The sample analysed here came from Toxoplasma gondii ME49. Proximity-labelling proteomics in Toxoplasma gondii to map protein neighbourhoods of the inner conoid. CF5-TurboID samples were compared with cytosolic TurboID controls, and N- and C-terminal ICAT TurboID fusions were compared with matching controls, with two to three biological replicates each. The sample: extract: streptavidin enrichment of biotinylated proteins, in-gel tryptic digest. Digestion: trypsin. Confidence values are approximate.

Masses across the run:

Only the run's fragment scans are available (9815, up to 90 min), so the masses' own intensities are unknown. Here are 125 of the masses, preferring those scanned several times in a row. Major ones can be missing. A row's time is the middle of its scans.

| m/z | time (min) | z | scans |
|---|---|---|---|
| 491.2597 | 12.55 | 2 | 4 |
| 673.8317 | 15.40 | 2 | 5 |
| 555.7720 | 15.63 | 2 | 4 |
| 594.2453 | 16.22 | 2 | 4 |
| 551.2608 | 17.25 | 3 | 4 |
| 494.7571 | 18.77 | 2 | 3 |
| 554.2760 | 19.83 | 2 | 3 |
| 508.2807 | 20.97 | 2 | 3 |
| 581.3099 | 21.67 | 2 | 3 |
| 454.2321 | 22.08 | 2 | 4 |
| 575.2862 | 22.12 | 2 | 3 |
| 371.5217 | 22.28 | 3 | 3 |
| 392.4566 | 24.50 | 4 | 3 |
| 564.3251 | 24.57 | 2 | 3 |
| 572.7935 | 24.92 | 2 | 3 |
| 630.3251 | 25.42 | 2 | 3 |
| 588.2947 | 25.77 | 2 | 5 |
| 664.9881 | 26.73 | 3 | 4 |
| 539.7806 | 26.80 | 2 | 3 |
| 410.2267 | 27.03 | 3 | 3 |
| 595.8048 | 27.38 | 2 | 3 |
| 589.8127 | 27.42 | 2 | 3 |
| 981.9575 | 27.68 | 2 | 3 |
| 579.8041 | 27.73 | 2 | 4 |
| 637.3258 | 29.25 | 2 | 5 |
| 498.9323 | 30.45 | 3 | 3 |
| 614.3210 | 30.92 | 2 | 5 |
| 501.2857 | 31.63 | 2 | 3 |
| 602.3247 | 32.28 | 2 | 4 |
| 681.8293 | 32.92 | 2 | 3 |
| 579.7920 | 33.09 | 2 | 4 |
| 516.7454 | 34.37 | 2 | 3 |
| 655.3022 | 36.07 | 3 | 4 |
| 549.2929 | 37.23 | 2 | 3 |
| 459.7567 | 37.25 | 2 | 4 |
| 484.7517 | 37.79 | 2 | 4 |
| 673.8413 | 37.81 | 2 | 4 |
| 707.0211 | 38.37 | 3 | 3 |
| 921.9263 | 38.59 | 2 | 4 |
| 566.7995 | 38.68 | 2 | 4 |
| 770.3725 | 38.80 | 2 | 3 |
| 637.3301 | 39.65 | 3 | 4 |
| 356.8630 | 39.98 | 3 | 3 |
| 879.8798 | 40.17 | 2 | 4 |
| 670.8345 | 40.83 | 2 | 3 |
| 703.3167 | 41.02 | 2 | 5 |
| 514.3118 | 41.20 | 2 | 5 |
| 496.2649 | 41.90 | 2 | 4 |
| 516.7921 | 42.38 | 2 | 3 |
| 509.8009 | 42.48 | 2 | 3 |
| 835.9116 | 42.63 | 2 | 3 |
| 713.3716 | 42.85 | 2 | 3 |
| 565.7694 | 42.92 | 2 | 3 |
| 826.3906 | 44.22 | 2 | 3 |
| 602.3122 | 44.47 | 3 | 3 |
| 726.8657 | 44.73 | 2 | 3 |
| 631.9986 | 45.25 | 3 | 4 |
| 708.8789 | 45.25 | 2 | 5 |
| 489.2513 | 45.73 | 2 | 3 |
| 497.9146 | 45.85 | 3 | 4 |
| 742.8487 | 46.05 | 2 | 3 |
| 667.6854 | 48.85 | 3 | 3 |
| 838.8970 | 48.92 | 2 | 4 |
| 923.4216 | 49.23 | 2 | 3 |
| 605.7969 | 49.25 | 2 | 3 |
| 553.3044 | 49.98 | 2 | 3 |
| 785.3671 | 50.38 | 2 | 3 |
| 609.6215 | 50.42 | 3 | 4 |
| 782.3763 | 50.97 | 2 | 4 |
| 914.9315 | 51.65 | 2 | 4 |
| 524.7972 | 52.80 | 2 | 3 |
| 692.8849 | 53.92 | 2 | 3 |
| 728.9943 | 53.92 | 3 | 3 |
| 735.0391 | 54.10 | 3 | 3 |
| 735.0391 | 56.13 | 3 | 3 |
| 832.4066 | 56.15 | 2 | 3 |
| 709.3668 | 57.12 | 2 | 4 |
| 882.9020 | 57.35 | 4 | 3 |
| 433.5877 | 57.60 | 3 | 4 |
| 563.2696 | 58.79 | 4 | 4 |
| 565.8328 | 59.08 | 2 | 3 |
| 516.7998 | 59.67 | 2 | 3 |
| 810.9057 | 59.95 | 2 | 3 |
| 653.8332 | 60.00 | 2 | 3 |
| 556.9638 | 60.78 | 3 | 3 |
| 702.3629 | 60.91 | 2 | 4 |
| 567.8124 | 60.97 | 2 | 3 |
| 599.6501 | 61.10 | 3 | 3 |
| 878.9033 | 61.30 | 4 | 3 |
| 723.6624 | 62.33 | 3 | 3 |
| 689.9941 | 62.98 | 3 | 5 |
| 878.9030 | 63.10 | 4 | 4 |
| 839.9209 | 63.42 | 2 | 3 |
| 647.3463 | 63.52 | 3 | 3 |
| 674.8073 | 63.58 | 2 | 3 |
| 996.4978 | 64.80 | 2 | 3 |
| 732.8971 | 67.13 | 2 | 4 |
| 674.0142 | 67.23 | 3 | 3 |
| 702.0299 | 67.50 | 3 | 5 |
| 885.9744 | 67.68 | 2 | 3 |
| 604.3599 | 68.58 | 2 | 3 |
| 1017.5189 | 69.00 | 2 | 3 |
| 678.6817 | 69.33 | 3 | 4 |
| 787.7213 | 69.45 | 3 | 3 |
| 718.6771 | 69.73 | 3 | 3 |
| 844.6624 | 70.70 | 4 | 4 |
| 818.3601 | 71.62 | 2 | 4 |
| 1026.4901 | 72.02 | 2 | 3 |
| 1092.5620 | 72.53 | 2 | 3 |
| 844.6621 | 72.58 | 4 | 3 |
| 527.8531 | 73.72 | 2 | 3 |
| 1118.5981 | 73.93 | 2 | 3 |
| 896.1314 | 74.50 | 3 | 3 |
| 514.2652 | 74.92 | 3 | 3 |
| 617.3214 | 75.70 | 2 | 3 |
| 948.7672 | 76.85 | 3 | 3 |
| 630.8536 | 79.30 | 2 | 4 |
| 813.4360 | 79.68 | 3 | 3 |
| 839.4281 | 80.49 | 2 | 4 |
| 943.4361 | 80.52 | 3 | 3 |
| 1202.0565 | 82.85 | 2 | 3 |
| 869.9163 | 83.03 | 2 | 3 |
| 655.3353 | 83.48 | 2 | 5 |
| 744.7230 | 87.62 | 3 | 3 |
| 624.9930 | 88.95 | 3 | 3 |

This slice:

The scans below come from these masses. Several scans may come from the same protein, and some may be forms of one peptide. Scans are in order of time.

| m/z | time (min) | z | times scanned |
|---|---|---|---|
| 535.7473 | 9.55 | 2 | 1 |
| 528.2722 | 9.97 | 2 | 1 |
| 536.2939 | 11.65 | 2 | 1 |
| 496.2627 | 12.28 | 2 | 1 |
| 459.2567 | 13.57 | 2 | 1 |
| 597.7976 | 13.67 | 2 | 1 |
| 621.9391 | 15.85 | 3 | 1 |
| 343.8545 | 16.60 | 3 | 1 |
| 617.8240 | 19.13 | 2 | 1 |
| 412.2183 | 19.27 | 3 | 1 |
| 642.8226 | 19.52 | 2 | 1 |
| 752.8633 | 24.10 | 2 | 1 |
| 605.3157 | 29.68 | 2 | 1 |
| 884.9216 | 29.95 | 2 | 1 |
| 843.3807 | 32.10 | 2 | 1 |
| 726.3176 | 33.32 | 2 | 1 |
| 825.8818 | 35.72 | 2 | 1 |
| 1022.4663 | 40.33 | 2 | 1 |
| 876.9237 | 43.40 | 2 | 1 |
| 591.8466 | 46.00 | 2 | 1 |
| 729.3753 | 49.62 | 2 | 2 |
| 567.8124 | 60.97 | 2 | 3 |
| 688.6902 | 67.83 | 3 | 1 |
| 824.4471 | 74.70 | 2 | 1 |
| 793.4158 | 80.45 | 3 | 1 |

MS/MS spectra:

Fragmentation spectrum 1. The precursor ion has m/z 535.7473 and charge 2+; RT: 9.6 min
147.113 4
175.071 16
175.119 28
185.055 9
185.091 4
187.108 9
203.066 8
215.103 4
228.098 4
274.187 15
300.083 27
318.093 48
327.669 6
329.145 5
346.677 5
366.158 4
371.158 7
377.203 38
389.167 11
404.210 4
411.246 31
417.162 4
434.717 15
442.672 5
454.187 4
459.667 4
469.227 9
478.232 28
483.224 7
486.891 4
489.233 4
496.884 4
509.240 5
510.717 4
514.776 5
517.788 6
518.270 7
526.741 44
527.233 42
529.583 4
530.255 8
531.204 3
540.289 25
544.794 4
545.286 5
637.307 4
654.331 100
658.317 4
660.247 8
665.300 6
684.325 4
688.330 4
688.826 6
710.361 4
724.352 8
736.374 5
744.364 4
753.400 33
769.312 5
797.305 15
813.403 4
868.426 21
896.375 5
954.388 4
Fragment annotation:
m/z 175.119: y1
m/z 274.187: y2
m/z 411.246: y3
m/z 540.289: y4
m/z 654.331: y5
m/z 327.669: y5 2+
m/z 753.400: y6
m/z 377.203: y6 2+
m/z 868.426: y7
m/z 434.717: y7 2+
m/z 478.232: y8 2+
m/z 203.066: b2
m/z 318.093: b3
m/z 417.162: b4
m/z 531.204: b5
m/z 660.247: b6
m/z 797.305: b7
m/z 896.375: b8
m/z 637.307: y5-NH3
m/z 736.374: y6-NH3
m/z 469.227: y8-H2O 2+
m/z 185.055: b2-H2O
m/z 300.083: b3-H2O
m/z 175.071: a2
m/z 389.167: a4
m/z 769.312: a7
m/z 526.741: parent-H2O 2+
m/z 527.233: parent-NH3 2+
m/z 187.108: internal DV-CO
m/z 215.103: internal DV
m/z 329.145: internal DVN
Best match: DSDVNEHVR
How sure: almost certain, 99%
Close rivals: none

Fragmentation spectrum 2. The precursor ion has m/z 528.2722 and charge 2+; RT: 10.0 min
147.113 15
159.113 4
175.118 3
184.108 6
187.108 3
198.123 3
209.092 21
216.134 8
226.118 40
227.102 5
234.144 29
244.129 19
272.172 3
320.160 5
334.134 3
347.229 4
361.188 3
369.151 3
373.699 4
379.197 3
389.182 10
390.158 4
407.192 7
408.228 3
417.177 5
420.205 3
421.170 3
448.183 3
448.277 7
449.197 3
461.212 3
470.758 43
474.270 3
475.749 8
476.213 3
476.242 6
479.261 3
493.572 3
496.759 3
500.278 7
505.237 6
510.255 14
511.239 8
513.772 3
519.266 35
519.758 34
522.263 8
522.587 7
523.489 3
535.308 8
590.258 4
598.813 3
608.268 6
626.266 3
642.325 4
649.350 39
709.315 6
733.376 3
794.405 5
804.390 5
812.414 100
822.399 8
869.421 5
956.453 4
Fragment annotation:
m/z 147.113: y1
m/z 234.144: y2
m/z 347.229: y3
m/z 448.277: y4
m/z 535.308: y5
m/z 649.350: y6
m/z 812.414: y7
m/z 470.758: y8 2+
m/z 244.129: b2
m/z 407.192: b3
m/z 608.268: b5
m/z 709.315: b6
m/z 822.399: b7
m/z 794.405: y7-H2O
m/z 226.118: b2-H2O
m/z 227.102: b2-NH3
m/z 389.182: b3-H2O
m/z 590.258: b5-H2O
m/z 804.390: b7-H2O
m/z 216.134: a2
m/z 379.197: a3
m/z 519.266: parent-H2O 2+
m/z 519.758: parent-NH3 2+
Best match: DKYNSTISK
How sure: almost certain, 99%
Close rivals: none

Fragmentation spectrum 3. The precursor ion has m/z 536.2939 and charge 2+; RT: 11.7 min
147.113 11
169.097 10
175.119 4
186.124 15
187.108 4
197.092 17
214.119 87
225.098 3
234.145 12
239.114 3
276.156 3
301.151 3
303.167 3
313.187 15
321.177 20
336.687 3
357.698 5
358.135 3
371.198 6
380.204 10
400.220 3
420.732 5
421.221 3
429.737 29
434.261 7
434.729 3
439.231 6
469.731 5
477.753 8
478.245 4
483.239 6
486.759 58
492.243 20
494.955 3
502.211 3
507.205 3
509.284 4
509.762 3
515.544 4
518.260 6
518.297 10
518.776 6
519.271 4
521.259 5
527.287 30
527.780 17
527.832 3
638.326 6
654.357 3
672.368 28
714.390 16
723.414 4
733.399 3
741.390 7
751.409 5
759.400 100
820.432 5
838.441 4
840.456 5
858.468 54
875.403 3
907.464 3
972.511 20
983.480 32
Fragment annotation:
m/z 147.113: y1
m/z 234.145: y2
m/z 321.177: y3
m/z 434.261: y4
m/z 672.368: y6
m/z 336.687: y6 2+
m/z 759.400: y7
m/z 380.204: y7 2+
m/z 858.468: y8
m/z 429.737: y8 2+
m/z 972.511: y9
m/z 486.759: y9 2+
m/z 214.119: b2
m/z 313.187: b3
m/z 400.220: b4
m/z 638.326: b6
m/z 751.409: b7
m/z 838.441: b8
m/z 303.167: y3-H2O
m/z 654.357: y6-H2O
m/z 741.390: y7-H2O
m/z 371.198: y7-H2O 2+
m/z 840.456: y8-H2O
m/z 420.732: y8-H2O 2+
m/z 421.221: y8-NH3 2+
m/z 477.753: y9-H2O 2+
m/z 478.245: y9-NH3 2+
m/z 197.092: b2-NH3
m/z 519.271: b5-H2O
m/z 733.399: b7-H2O
m/z 820.432: b8-H2O
m/z 907.464: b9-H2O
m/z 186.124: a2
m/z 723.414: a7
m/z 527.287: parent-H2O 2+
m/z 527.780: parent-NH3 2+
m/z 169.097: internal VS-H2O
m/z 187.108: internal VS
m/z 225.098: internal SH
m/z 239.114: internal HT
m/z 301.151: internal NVS
m/z 439.231: internal SHTI
Best match: VNVSHTISSK
How sure: almost certain, 99%
Close rivals: none

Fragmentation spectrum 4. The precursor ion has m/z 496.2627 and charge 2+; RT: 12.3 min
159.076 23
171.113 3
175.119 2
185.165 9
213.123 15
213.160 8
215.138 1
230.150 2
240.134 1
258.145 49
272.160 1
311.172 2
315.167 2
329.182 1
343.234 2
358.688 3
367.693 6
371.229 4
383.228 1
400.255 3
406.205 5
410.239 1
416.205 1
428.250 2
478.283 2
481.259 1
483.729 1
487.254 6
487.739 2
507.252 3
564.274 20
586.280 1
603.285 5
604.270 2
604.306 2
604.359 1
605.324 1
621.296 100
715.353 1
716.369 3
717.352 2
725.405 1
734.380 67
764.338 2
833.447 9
Fragment annotation:
m/z 175.119: y1
m/z 406.205: y4
m/z 507.252: y5
m/z 564.274: y6
m/z 621.296: y7
m/z 734.380: y8
m/z 367.693: y8 2+
m/z 833.447: y9
m/z 159.076: b2
m/z 258.145: b3
m/z 371.229: b4
m/z 428.250: b5
m/z 603.285: y7-H2O
m/z 604.270: y7-NH3
m/z 716.369: y8-H2O
m/z 717.352: y8-NH3
m/z 358.688: y8-H2O 2+
m/z 240.134: b3-H2O
m/z 410.239: b5-H2O
m/z 230.150: a3
m/z 343.234: a4
m/z 400.255: a5
m/z 487.254: parent-H2O 2+
m/z 171.113: internal AV
m/z 185.165: internal VL-CO
m/z 213.160: internal VL
m/z 329.182: internal LGGT
Best match: SAVLGGTSSGR
How sure: almost certain, 99%
Close rivals: none

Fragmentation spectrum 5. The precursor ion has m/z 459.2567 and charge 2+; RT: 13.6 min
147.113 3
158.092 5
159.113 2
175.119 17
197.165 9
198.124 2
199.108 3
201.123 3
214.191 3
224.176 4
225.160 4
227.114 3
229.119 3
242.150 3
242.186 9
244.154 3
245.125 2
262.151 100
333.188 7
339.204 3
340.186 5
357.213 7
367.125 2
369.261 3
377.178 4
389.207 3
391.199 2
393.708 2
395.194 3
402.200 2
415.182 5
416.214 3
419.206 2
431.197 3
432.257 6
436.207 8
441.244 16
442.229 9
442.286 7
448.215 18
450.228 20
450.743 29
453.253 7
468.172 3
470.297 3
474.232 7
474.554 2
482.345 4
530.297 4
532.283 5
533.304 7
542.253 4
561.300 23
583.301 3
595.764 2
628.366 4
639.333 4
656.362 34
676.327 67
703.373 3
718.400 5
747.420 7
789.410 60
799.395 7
Fragment annotation:
m/z 175.119: y1
m/z 262.151: y2
m/z 377.178: y3
m/z 448.215: y4
m/z 561.300: y5
m/z 676.327: y6
m/z 789.410: y7
m/z 242.186: b2
m/z 357.213: b3
m/z 470.297: b4
m/z 656.362: b6
m/z 158.092: y1-NH3
m/z 245.125: y2-NH3
m/z 224.176: b2-H2O
m/z 225.160: b2-NH3
m/z 339.204: b3-H2O
m/z 340.186: b3-NH3
m/z 639.333: b6-NH3
m/z 214.191: a2
m/z 628.366: a6
m/z 450.743: parent-NH3 2+
m/z 201.123: internal LD-CO
m/z 229.119: internal LD
m/z 415.182: internal DLAD
Best match: KLDLADSR
How sure: almost certain, 99%
Close rivals: none

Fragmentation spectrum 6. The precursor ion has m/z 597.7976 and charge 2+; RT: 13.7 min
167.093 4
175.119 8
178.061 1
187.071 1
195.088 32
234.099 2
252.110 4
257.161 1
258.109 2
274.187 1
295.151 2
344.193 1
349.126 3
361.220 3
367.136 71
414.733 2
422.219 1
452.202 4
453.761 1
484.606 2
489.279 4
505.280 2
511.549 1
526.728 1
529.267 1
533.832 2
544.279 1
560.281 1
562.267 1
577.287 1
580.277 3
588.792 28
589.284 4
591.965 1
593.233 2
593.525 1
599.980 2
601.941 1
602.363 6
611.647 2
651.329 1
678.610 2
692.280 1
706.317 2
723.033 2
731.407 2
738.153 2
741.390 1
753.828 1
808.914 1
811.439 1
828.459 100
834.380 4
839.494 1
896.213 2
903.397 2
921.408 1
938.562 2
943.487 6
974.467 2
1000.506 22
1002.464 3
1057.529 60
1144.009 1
Fragment annotation:
m/z 175.119: y1
m/z 274.187: y2
m/z 361.220: y3
m/z 489.279: y4
m/z 602.363: y5
m/z 731.407: y6
m/z 828.459: y7
m/z 414.733: y7 2+
m/z 943.487: y8
m/z 1000.506: y9
m/z 1057.529: y10
m/z 529.267: y10 2+
m/z 195.088: b2
m/z 252.110: b3
m/z 367.136: b4
m/z 593.233: b6
m/z 706.317: b7
m/z 834.380: b8
m/z 921.408: b9
m/z 257.161: y2-NH3
m/z 344.193: y3-NH3
m/z 811.439: y7-NH3
m/z 234.099: b3-H2O
m/z 349.126: b4-H2O
m/z 903.397: b9-H2O
m/z 452.202: b9-H2O 2+
m/z 1002.464: b10-H2O
m/z 167.093: a2
m/z 588.792: parent-H2O 2+
m/z 589.284: parent-NH3 2+
Best match: HGGDPELQSVR
How sure: almost certain, 99%
Close rivals: none

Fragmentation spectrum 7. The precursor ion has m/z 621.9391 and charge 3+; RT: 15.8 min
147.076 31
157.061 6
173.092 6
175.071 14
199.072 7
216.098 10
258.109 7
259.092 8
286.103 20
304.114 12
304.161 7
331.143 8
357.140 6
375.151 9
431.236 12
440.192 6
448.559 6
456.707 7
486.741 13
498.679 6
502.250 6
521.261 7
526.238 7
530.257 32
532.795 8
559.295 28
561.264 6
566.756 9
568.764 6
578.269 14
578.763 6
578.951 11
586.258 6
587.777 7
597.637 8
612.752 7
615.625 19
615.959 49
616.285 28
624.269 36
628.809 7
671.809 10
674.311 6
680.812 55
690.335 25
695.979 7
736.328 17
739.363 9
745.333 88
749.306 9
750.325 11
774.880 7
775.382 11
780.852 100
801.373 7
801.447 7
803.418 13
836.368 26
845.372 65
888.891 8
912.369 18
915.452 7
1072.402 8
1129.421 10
Fragment annotation:
m/z 304.161: y2
m/z 530.257: y4
m/z 915.452: y7
m/z 486.741: y8 2+
m/z 566.756: y9 2+
m/z 624.269: y10 2+
m/z 680.812: y11 2+
m/z 745.333: y12 2+
m/z 780.852: y13 2+
m/z 845.372: y14 2+
m/z 888.891: y15 2+
m/z 175.071: b2
m/z 304.114: b3
m/z 375.151: b4
m/z 671.809: y11-H2O 2+
m/z 736.328: y12-H2O 2+
m/z 836.368: y14-H2O 2+
m/z 157.061: b2-H2O
m/z 286.103: b3-H2O
m/z 357.140: b4-H2O
m/z 147.076: a2
Best match: SSEAEIDC[Carbamidomethyl]GEKQPEER
How sure: almost certain, 99%
Close rivals: none
Apparently also in the isolation window: EEREKEEELMQQQR [z=3] - b2 259.092, y3 431.236, y4 559.295, y5 690.335, b6 801.373, y6 803.418

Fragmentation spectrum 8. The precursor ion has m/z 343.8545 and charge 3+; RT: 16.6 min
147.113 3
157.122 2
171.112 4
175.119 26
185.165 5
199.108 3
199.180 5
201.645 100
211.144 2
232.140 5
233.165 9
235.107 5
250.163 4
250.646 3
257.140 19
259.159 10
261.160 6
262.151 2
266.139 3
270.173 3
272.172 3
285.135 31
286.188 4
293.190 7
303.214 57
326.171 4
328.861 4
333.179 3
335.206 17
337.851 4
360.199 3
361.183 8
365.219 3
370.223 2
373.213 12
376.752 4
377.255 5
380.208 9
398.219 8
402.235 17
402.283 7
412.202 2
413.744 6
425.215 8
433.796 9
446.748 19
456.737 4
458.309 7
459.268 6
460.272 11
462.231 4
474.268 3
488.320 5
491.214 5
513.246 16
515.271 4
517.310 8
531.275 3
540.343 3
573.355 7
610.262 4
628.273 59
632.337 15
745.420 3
Fragment annotation:
m/z 175.119: y1
m/z 303.214: y2
m/z 402.283: y3
m/z 201.645: y3 2+
m/z 517.310: y4
m/z 259.159: y4 2+
m/z 632.337: y5
m/z 745.420: y6
m/z 373.213: y6 2+
m/z 446.748: y7 2+
m/z 285.135: b2
m/z 398.219: b3
m/z 513.246: b4
m/z 628.273: b5
m/z 286.188: y2-NH3
m/z 250.646: y4-NH3 2+
m/z 380.208: b3-H2O
m/z 610.262: b5-H2O
m/z 257.140: a2
m/z 370.223: a3
m/z 337.851: parent-H2O 3+
m/z 233.165: internal FL-CO
m/z 261.160: internal FL
m/z 491.214: internal FLDD
Best match: HFLDDVKR
How sure: almost certain, 99%
Close rivals: none

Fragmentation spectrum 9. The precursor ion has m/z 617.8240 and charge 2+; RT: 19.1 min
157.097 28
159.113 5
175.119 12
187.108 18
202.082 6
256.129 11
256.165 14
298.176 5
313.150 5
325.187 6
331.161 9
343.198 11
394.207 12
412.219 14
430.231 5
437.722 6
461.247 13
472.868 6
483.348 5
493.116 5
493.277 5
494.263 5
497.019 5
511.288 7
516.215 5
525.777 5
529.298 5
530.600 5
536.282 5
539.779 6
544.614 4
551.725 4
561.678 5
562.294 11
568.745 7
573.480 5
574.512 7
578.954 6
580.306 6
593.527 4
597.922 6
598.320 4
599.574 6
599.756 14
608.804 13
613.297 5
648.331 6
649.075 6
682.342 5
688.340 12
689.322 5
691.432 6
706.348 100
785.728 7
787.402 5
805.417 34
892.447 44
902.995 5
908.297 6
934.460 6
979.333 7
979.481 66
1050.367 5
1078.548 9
Fragment annotation:
m/z 175.119: y1
m/z 461.247: y4
m/z 562.294: y5
m/z 706.348: y7
m/z 805.417: y8
m/z 892.447: y9
m/z 979.481: y10
m/z 1078.548: y11
m/z 539.779: y11 2+
m/z 157.097: b2
m/z 256.165: b3
m/z 343.198: b4
m/z 430.231: b5
m/z 529.298: b6
m/z 688.340: y7-H2O
m/z 689.322: y7-NH3
m/z 787.402: y8-H2O
m/z 394.207: y8-H2O 2+
m/z 437.722: y9-H2O 2+
m/z 580.306: y12-H2O 2+
m/z 325.187: b4-H2O
m/z 412.219: b5-H2O
m/z 511.288: b6-H2O
m/z 598.320: b7-H2O
m/z 159.113: internal VS-CO
m/z 187.108: internal VS
m/z 331.161: internal SVSG
Best match: GVVSSVSGTATNR
How sure: almost certain, 99%
Close rivals: none

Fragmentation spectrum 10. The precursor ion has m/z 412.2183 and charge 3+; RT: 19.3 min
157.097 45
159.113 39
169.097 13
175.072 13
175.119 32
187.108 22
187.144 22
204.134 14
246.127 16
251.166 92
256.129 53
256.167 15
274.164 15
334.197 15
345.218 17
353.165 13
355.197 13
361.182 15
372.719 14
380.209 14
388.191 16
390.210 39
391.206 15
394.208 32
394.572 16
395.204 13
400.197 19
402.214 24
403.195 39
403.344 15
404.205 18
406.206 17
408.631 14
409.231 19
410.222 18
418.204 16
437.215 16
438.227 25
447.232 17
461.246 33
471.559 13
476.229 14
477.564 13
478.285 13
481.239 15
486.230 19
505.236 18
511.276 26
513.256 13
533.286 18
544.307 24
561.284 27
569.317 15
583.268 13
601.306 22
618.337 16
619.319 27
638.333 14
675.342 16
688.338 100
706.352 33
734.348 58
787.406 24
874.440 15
Same neutral mass as scan 9, in a different charge state and at about the same time. Recurring here: that scan's b2, b3, y1, y4 and y7.
Fragment annotation:
m/z 175.119: y1
m/z 390.210: y3
m/z 461.246: y4
m/z 619.319: y6
m/z 706.352: y7
m/z 157.097: b2
m/z 256.167: b3
m/z 601.306: y6-H2O
m/z 688.338: y7-H2O
m/z 787.406: y8-H2O
m/z 394.208: y8-H2O 2+
m/z 874.440: y9-H2O
m/z 481.239: y10-H2O 2+
Best match: GVVSSVSGTATNR
How sure: almost certain, 99%
Close rivals: none

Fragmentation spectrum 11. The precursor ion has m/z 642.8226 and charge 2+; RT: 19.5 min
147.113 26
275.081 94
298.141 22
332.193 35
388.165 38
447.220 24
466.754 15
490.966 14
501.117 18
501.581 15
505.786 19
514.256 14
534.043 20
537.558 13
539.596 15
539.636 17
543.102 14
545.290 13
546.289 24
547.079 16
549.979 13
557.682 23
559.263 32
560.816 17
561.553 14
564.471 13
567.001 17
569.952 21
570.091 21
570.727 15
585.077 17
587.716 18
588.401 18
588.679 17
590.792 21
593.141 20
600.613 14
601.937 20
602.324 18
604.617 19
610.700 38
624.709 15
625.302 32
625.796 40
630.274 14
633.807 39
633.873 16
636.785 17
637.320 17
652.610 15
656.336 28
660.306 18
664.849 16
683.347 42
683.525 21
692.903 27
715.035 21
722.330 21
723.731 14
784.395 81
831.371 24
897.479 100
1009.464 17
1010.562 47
Fragment annotation:
m/z 147.113: y1
m/z 332.193: y3
m/z 447.220: y4
m/z 546.289: y5
m/z 683.347: y6
m/z 784.395: y7
m/z 897.479: y8
m/z 1010.562: y9
m/z 505.786: y9 2+
m/z 275.081: b2
m/z 388.165: b3
m/z 722.330: b6-NH3
Best match: NC[Carbamidomethyl]LLTHVDGQK
How sure: almost certain, 99%
Close rivals: none

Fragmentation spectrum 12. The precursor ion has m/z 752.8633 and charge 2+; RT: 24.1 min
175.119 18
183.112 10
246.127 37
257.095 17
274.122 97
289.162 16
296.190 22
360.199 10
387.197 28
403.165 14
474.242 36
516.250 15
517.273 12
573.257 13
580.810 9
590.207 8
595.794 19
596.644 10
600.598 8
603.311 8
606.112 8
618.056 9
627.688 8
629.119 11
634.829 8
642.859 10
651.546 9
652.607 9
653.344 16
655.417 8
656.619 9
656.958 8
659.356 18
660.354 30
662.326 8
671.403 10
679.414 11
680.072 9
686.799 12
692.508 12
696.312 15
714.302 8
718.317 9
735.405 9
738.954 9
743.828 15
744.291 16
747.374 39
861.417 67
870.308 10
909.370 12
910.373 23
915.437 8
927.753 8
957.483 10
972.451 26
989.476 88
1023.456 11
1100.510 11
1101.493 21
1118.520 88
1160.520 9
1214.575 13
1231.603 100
Fragment annotation:
m/z 175.119: y1
m/z 289.162: y2
m/z 360.199: y3
m/z 474.242: y4
m/z 747.374: y7
m/z 861.417: y8
m/z 989.476: y9
m/z 1118.520: y10
m/z 1231.603: y11
m/z 274.122: b2
m/z 516.250: b4
m/z 972.451: y9-NH3
m/z 1100.510: y10-H2O
m/z 1101.493: y10-NH3
m/z 1214.575: y11-NH3
m/z 246.127: a2
m/z 403.165: internal C[Carbamidomethyl]LE
Best match: IC[Carbamidomethyl]LEQNSSVNANR
How sure: almost certain, 99%
Close rivals: none

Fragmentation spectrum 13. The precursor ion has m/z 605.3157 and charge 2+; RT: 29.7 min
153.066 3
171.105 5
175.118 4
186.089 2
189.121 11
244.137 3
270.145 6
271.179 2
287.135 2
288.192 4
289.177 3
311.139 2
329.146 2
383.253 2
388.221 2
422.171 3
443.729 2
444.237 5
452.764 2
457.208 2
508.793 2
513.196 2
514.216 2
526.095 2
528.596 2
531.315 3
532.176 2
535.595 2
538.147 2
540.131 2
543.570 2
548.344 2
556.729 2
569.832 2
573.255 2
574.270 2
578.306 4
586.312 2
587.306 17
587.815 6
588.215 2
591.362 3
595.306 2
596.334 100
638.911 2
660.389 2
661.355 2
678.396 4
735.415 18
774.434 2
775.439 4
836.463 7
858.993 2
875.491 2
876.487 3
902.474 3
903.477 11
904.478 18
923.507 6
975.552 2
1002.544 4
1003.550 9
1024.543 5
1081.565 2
Fragment annotation:
m/z 175.118: y1
m/z 591.362: y5
m/z 678.396: y6
m/z 735.415: y7
m/z 836.463: y8
m/z 1024.543: y10
m/z 1081.565: y11
m/z 186.089: b2
m/z 287.135: b3
m/z 271.179: y2-NH3
m/z 660.389: y6-H2O
m/z 457.208: b5-H2O
Best match: QGTSTGSGFVLR
How sure: almost certain, 99%
Close rivals: none

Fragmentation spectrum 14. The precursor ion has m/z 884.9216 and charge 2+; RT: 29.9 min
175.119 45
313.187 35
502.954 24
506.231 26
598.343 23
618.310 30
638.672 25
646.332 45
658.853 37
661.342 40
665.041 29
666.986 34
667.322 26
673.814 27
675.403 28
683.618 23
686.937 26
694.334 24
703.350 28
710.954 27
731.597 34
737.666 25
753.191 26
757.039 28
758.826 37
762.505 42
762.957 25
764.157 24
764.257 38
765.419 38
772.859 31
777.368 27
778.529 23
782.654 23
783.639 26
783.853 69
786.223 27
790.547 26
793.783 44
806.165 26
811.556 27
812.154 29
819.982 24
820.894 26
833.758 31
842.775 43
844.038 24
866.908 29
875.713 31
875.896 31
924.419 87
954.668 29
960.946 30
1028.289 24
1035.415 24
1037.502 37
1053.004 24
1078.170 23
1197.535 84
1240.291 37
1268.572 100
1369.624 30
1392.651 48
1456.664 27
Fragment annotation:
m/z 175.119: y1
m/z 924.419: y9
m/z 1037.502: y10
m/z 1197.535: y11
m/z 1268.572: y12
m/z 1369.624: y13
m/z 1456.664: y14
m/z 313.187: b3
m/z 1392.651: y14-CH4SO
m/z 783.853: y15-H2O 2+
Best match: ALQSTAC[Carbamidomethyl]LSNAM[Oxidation]SGVSR
How sure: highly likely, 90%
Close rivals: none

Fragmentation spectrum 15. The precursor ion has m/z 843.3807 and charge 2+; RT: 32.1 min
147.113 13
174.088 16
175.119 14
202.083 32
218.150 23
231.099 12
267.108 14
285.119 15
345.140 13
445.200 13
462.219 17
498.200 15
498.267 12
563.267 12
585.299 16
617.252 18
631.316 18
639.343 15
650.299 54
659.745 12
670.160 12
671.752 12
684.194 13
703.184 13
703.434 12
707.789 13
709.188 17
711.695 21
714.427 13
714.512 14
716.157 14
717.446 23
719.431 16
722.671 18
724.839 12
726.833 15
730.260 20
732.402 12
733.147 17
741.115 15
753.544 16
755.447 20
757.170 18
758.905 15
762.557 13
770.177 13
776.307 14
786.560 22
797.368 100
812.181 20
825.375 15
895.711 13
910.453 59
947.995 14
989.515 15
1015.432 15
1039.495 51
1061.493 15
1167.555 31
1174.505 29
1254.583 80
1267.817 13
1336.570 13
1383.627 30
Fragment annotation:
m/z 147.113: y1
m/z 218.150: y2
m/z 462.219: y4
m/z 563.267: y5
m/z 650.299: y6
m/z 797.368: y7
m/z 910.453: y8
m/z 1039.495: y9
m/z 1167.555: y10
m/z 1254.583: y11
m/z 1383.627: y12
m/z 202.083: b2
m/z 776.307: b7
m/z 285.119: b3-H2O
m/z 174.088: a2
m/z 231.099: internal TE
m/z 345.140: internal ESQ
Best match: NSTESQEIFSTEDAK
How sure: almost certain, 99%
Close rivals: none

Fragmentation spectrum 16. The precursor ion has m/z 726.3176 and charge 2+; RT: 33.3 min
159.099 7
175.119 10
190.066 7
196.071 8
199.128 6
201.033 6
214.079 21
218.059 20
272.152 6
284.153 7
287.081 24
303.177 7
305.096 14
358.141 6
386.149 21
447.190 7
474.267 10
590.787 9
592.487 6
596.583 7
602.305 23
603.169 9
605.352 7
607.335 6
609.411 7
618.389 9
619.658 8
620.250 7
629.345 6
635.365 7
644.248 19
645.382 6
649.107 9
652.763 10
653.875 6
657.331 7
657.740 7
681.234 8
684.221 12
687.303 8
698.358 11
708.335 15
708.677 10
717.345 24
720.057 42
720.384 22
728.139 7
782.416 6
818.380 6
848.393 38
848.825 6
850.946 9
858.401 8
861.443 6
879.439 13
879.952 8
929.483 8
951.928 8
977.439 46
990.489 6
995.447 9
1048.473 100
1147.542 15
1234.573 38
Fragment annotation:
m/z 175.119: y1
m/z 474.267: y4
m/z 848.393: y7
m/z 977.439: y8
m/z 1048.473: y9
m/z 1147.542: y10
m/z 1234.573: y11
m/z 218.059: b2
m/z 287.081: b3-H2O
m/z 386.149: b4-H2O
m/z 190.066: a2
Best match: GC[Carbamidomethyl]SVAEMDQGLER
How sure: almost certain, 99%
Close rivals: none

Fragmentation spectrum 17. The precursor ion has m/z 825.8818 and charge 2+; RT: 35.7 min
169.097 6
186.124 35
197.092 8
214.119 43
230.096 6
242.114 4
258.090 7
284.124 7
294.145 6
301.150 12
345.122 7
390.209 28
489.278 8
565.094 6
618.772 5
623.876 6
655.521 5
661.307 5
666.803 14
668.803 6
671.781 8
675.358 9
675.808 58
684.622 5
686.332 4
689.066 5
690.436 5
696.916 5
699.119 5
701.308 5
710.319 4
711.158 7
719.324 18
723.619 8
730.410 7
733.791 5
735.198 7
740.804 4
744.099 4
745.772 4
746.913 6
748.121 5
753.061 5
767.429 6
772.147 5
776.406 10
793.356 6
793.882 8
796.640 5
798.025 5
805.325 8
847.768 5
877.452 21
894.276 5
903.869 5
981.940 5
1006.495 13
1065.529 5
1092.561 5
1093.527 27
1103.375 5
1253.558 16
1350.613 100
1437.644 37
Fragment annotation:
m/z 390.209: y3
m/z 489.278: y4
m/z 675.358: y5
m/z 776.406: y6
m/z 877.452: y7
m/z 1006.495: y8
m/z 1093.527: y9
m/z 1253.558: y10
m/z 1350.613: y11
m/z 675.808: y11 2+
m/z 1437.644: y12
m/z 719.324: y12 2+
m/z 214.119: b2
m/z 301.150: b3
m/z 618.772: y10-NH3 2+
m/z 666.803: y11-H2O 2+
m/z 710.319: y12-H2O 2+
m/z 197.092: b2-NH3
m/z 284.124: b3-NH3
m/z 186.124: a2
m/z 230.096: internal PC[Carbamidomethyl]-CO
m/z 258.090: internal PC[Carbamidomethyl]
m/z 345.122: internal SPC[Carbamidomethyl]
Best match: NVSPC[Carbamidomethyl]SETTWVSQR
How sure: almost certain, 99%
Close rivals: none

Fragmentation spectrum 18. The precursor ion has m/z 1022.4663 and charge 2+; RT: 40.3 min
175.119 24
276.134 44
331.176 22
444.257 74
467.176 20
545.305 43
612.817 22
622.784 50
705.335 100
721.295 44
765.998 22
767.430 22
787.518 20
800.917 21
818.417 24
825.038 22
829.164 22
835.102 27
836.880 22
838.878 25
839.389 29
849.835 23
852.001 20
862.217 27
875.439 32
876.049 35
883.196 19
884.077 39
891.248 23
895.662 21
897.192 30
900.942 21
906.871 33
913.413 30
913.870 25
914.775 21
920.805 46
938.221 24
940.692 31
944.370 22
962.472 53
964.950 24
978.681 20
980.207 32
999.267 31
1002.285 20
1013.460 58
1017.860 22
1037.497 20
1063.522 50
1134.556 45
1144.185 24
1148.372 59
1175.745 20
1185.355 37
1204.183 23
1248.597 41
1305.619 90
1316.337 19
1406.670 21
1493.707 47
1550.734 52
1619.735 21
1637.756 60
Fragment annotation:
m/z 175.119: y1
m/z 444.257: y4
m/z 545.305: y5
m/z 705.335: y6
m/z 818.417: y7
m/z 875.439: y8
m/z 962.472: y9
m/z 1063.522: y10
m/z 1134.556: y11
m/z 1248.597: y12
m/z 1305.619: y13
m/z 1406.670: y14
m/z 1493.707: y15
m/z 1550.734: y16
m/z 1637.756: y17
m/z 913.413: y19 2+
m/z 276.134: b3
m/z 1619.735: y17-H2O
m/z 721.295: b8-H2O
m/z 1013.460: parent-H2O 2+
Best match: FAGMSGSTGNATSGLC[Carbamidomethyl]TPTAR
How sure: almost certain, 99%
Close rivals: none

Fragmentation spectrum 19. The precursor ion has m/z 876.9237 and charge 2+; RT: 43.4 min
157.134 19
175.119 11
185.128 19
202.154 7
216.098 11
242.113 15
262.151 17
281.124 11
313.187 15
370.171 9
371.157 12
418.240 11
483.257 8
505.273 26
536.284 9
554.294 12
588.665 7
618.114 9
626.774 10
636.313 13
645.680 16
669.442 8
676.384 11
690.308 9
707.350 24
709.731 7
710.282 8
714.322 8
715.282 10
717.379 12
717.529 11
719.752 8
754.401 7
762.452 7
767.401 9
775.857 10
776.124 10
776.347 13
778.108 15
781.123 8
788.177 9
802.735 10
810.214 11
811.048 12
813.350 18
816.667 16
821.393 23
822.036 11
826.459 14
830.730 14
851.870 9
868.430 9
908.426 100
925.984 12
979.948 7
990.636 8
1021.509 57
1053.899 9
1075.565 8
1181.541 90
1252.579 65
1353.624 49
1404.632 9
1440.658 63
Compared with scan 14, this peptide measures about 16.00 Da lighter. The peaks in common include scan 14's b3 and y1. Moved by the same mass: that scan's y9 to 908.426, y10 to 1021.509, y11 to 1181.541, y12 to 1252.579, y13 to 1353.624.
Fragment annotation:
m/z 175.119: y1
m/z 262.151: y2
m/z 418.240: y4
m/z 505.273: y5
m/z 636.313: y6
m/z 707.350: y7
m/z 821.393: y8
m/z 908.426: y9
m/z 1021.509: y10
m/z 1181.541: y11
m/z 1252.579: y12
m/z 1353.624: y13
m/z 1440.658: y14
m/z 185.128: b2
m/z 313.187: b3
m/z 775.857: y15-H2O 2+
m/z 776.347: y15-NH3 2+
m/z 483.257: b5-H2O
m/z 554.294: b6-H2O
m/z 714.322: b7-H2O
m/z 157.134: a2
m/z 216.098: internal QS
Best match: ALQSTAC[Carbamidomethyl]LSNAMSGVSR
How sure: almost certain, 99%
Close rivals: none

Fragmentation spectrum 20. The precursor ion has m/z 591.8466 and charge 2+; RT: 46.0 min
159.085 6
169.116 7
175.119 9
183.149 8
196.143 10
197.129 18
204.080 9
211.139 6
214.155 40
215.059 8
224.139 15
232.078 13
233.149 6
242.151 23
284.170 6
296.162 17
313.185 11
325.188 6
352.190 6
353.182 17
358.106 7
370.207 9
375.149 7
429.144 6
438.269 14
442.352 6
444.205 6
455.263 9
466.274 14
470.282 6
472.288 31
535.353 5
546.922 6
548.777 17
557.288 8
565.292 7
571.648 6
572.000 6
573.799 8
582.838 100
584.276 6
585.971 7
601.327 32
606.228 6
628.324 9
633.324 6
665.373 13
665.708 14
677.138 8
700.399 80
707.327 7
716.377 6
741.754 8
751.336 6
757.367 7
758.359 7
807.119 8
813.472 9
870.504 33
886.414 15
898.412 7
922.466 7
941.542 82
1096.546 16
Fragment annotation:
m/z 175.119: y1
m/z 472.288: y4
m/z 601.327: y5
m/z 700.399: y6
m/z 870.504: y8
m/z 941.542: y9
m/z 242.151: b2
m/z 313.185: b3
m/z 370.207: b4
m/z 455.263: y4-NH3
m/z 224.139: b2-H2O
m/z 296.162: b3-NH3
m/z 353.182: b4-NH3
m/z 214.155: a2
m/z 582.838: parent-H2O 2+
Best match: QLAGIVEPLSR
How sure: almost certain, 99%
Close rivals: none

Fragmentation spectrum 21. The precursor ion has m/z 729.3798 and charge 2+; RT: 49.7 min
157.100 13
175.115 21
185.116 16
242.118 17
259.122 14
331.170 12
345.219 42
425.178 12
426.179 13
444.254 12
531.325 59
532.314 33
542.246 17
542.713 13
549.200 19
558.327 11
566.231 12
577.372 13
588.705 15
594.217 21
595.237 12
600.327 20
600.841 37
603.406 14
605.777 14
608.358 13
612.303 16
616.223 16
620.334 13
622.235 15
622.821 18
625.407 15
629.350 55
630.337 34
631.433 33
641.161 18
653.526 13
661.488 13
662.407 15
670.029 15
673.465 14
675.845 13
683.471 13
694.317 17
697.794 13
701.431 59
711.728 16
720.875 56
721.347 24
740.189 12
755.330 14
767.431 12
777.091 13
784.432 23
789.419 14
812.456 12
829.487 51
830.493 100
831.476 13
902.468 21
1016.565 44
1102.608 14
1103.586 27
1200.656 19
Fragment annotation:
m/z 345.219: y3
m/z 531.325: y5
m/z 701.431: y7
m/z 829.487: y8
m/z 1102.608: y10
m/z 600.327: y11 2+
m/z 812.456: y8-NH3
m/z 620.334: y12-NH3 2+
m/z 425.178: b5-H2O
m/z 720.875: parent-NH3 2+
Best match: SNGPSWQAVSVGIR
How sure: highly likely, 90%
Close rivals: none

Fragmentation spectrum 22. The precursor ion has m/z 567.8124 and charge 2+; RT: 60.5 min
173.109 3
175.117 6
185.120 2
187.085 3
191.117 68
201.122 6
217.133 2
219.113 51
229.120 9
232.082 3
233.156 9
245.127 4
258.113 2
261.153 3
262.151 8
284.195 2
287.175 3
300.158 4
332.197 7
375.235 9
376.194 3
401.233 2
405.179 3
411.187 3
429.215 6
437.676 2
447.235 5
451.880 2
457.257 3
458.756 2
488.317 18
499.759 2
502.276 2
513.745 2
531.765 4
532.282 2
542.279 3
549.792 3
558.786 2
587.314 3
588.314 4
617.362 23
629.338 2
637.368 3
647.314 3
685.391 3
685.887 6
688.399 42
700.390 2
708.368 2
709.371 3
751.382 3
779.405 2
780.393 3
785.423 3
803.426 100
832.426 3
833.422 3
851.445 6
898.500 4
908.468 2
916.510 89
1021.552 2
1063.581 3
Fragment annotation:
m/z 175.117: y1
m/z 262.151: y2
m/z 375.235: y3
m/z 488.317: y4
m/z 617.362: y5
m/z 688.399: y6
m/z 803.426: y7
m/z 916.510: y8
m/z 458.756: y8 2+
m/z 1063.581: y9
m/z 219.113: b2
m/z 332.197: b3
m/z 245.127: y2-NH3
m/z 785.423: y7-H2O
m/z 898.500: y8-H2O
m/z 429.215: b4-H2O
m/z 191.117: a2
m/z 201.122: internal LS
m/z 229.120: internal LD
m/z 300.158: internal LDA
Best match: AFLDAELLSR
How sure: almost certain, 99%
Close rivals: none

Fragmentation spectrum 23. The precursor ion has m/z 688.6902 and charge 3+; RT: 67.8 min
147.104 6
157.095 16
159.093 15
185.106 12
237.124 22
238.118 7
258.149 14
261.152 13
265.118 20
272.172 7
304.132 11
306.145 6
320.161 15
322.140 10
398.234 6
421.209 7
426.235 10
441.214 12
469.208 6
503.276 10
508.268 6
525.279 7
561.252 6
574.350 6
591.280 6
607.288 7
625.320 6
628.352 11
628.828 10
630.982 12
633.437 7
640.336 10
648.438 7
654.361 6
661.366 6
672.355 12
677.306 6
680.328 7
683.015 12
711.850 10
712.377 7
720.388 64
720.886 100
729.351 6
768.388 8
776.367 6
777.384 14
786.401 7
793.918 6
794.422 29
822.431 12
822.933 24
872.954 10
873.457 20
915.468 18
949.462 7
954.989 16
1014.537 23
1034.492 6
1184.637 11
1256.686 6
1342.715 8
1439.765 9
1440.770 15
Fragment annotation:
m/z 261.152: y2
m/z 503.276: y4
m/z 640.336: y5
m/z 768.388: y6
m/z 915.468: y7
m/z 1014.537: y8
m/z 1184.637: y10
m/z 628.352: y11 2+
m/z 1342.715: y12
m/z 1439.765: y13
m/z 720.388: y13 2+
m/z 793.918: y14 2+
m/z 822.431: y15 2+
m/z 872.954: y16 2+
m/z 157.095: b2
m/z 320.161: b3
m/z 421.209: b4
m/z 607.288: b6-H2O
m/z 683.015: parent-NH3 3+
m/z 306.145: internal TGF
m/z 322.140: internal YTG
m/z 426.235: internal PSAGI
m/z 469.208: internal YTGF
m/z 720.886: y13 2+ isotope
m/z 873.457: y16 2+ isotope
m/z 1440.770: y13 isotope
Best match: GVYTGFPSAGIVFQHLENK
How sure: almost certain, 99%
Close rivals: none

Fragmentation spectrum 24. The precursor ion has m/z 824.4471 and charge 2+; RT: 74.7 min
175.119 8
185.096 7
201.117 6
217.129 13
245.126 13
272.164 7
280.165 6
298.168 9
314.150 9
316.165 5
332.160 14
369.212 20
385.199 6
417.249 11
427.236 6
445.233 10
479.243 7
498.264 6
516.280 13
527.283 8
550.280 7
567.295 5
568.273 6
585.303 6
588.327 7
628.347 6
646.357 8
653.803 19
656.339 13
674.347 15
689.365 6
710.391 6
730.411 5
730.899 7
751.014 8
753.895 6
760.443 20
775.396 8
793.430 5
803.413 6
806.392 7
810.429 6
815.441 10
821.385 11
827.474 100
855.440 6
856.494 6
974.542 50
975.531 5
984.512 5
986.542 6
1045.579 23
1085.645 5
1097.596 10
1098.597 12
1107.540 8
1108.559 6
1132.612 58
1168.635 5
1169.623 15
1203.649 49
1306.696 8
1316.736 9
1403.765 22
Fragment annotation:
m/z 175.119: y1
m/z 827.474: y9
m/z 974.542: y10
m/z 1045.579: y11
m/z 1132.612: y12
m/z 1203.649: y13
m/z 1316.736: y14
m/z 1403.765: y15
m/z 245.126: b2
m/z 332.160: b3
m/z 516.280: b5
m/z 674.347: b7
m/z 314.150: b3-H2O
m/z 427.236: b4-H2O
m/z 585.303: b6-H2O
m/z 656.339: b7-H2O
m/z 803.413: b8-H2O
m/z 646.357: a7
m/z 815.441: parent-H2O 2+
m/z 316.165: internal AFP
m/z 369.212: internal PSLA
m/z 527.283: internal PSLASA
Best match: FPSLASAFPAAAATGLR
How sure: almost certain, 99%
Close rivals: none

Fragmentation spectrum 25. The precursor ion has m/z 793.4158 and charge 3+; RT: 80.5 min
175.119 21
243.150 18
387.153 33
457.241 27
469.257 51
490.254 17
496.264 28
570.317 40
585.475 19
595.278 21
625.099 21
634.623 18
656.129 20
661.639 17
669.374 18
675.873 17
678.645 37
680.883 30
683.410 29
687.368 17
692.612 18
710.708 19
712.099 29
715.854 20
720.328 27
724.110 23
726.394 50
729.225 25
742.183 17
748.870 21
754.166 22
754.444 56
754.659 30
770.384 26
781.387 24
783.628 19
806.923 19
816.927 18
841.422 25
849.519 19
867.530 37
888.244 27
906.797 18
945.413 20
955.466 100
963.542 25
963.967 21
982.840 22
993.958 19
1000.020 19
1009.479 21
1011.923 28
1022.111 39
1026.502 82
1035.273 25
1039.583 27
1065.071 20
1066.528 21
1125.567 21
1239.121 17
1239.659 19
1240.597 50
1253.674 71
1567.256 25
Fragment annotation:
m/z 175.119: y1
m/z 469.257: y3
m/z 669.374: y5
m/z 726.394: y6
m/z 841.422: y7
m/z 955.466: y8
m/z 1026.502: y9
m/z 1125.567: y10
m/z 1240.597: y11
m/z 457.241: b4
m/z 683.410: b6
m/z 754.444: b7
m/z 867.530: b8
m/z 1039.583: b10
m/z 1253.674: b12
m/z 1009.479: y9-NH3
m/z 849.519: b8-H2O
m/z 387.153: internal DGVD
Best match: KNDVILAIDGVDVANDGTVFFR
How sure: almost certain, 99%
Close rivals: none

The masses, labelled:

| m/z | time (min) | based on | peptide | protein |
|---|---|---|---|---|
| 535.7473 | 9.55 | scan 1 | DSDVNEHVR | Uncharacterized protein (S8F8B7) |
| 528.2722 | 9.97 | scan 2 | DKYNSTISK | Uncharacterized protein (S8F8B7) |
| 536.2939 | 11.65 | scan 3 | VNVSHTISSK | Serine protease (S8F082) |
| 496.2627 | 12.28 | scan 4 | SAVLGGTSSGR | Uncharacterized protein (S8F8B7) |
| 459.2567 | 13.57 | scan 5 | KLDLADSR | Uncharacterized protein (S8F8B7) |
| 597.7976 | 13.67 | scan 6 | HGGDPELQSVR | Uncharacterized protein (S8F8B7) |
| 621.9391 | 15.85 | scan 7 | SSEAEIDC[Carbamidomethyl]GEKQPEER | Uncharacterized protein (S8F8B7) |
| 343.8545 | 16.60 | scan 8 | HFLDDVKR | Serine protease (S8F082) |
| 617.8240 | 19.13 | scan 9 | GVVSSVSGTATNR | Uncharacterized protein (S8F8B7) |
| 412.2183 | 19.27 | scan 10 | GVVSSVSGTATNR | Uncharacterized protein (S8F8B7) |
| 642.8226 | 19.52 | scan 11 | NC[Carbamidomethyl]LLTHVDGQK | Serine protease (S8F082) |
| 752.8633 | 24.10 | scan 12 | IC[Carbamidomethyl]LEQNSSVNANR | Uncharacterized protein (S8F8B7) |
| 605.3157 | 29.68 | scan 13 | QGTSTGSGFVLR | Serine protease (S8F082) |
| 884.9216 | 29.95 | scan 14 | ALQSTAC[Carbamidomethyl]LSNAM[Oxidation]SGVSR | Uncharacterized protein (S8F8B7) |
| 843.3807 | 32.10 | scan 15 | NSTESQEIFSTEDAK | Uncharacterized protein (S8F8B7) |
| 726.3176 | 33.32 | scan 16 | GC[Carbamidomethyl]SVAEMDQGLER | Uncharacterized protein (S8F8B7) |
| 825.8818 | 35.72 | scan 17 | NVSPC[Carbamidomethyl]SETTWVSQR | Uncharacterized protein (S8F8B7) |
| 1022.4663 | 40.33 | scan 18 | FAGMSGSTGNATSGLC[Carbamidomethyl]TPTAR | Uncharacterized protein (S8F8B7) |
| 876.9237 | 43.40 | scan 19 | ALQSTAC[Carbamidomethyl]LSNAMSGVSR | Uncharacterized protein (S8F8B7) |
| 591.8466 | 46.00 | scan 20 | QLAGIVEPLSR | Uncharacterized protein (S8F8B7) |
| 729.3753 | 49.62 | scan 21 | SNGPSWQAVSVGIR | Uncharacterized protein (S8F8B7) |
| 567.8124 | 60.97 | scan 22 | AFLDAELLSR | Uncharacterized protein (S8F8B7) |
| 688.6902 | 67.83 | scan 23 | GVYTGFPSAGIVFQHLENK | Serine protease (S8F082) |
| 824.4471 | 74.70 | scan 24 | FPSLASAFPAAAATGLR | Uncharacterized protein (S8F8B7) |
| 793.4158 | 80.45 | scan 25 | KNDVILAIDGVDVANDGTVFFR | Serine protease (S8F082) |

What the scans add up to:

- Scans 1, 2, 4, 5, 6, 7, 9, 10, 12, 14, 15, 16, 17, 18, 19, 20, 21, 22 and 24: 17 peptides of Uncharacterized protein (TGME49_297340, S8F8B7). These scans cover residues 29-43, 148-164, 219-227, 330-363, 460-475, 481-493, 509-521, 700-736, 812-822, 913-920, 931-954, 986-996 and 1011-1024 of its 1191 residues.
- Scans 3, 8, 11, 13, 23 and 25: 6 peptides of Serine protease (TGME49_290840, S8F082). These scans cover residues 440-451, 605-612, 615-633, 726-747, 752-761 and 869-879 of its 960 residues.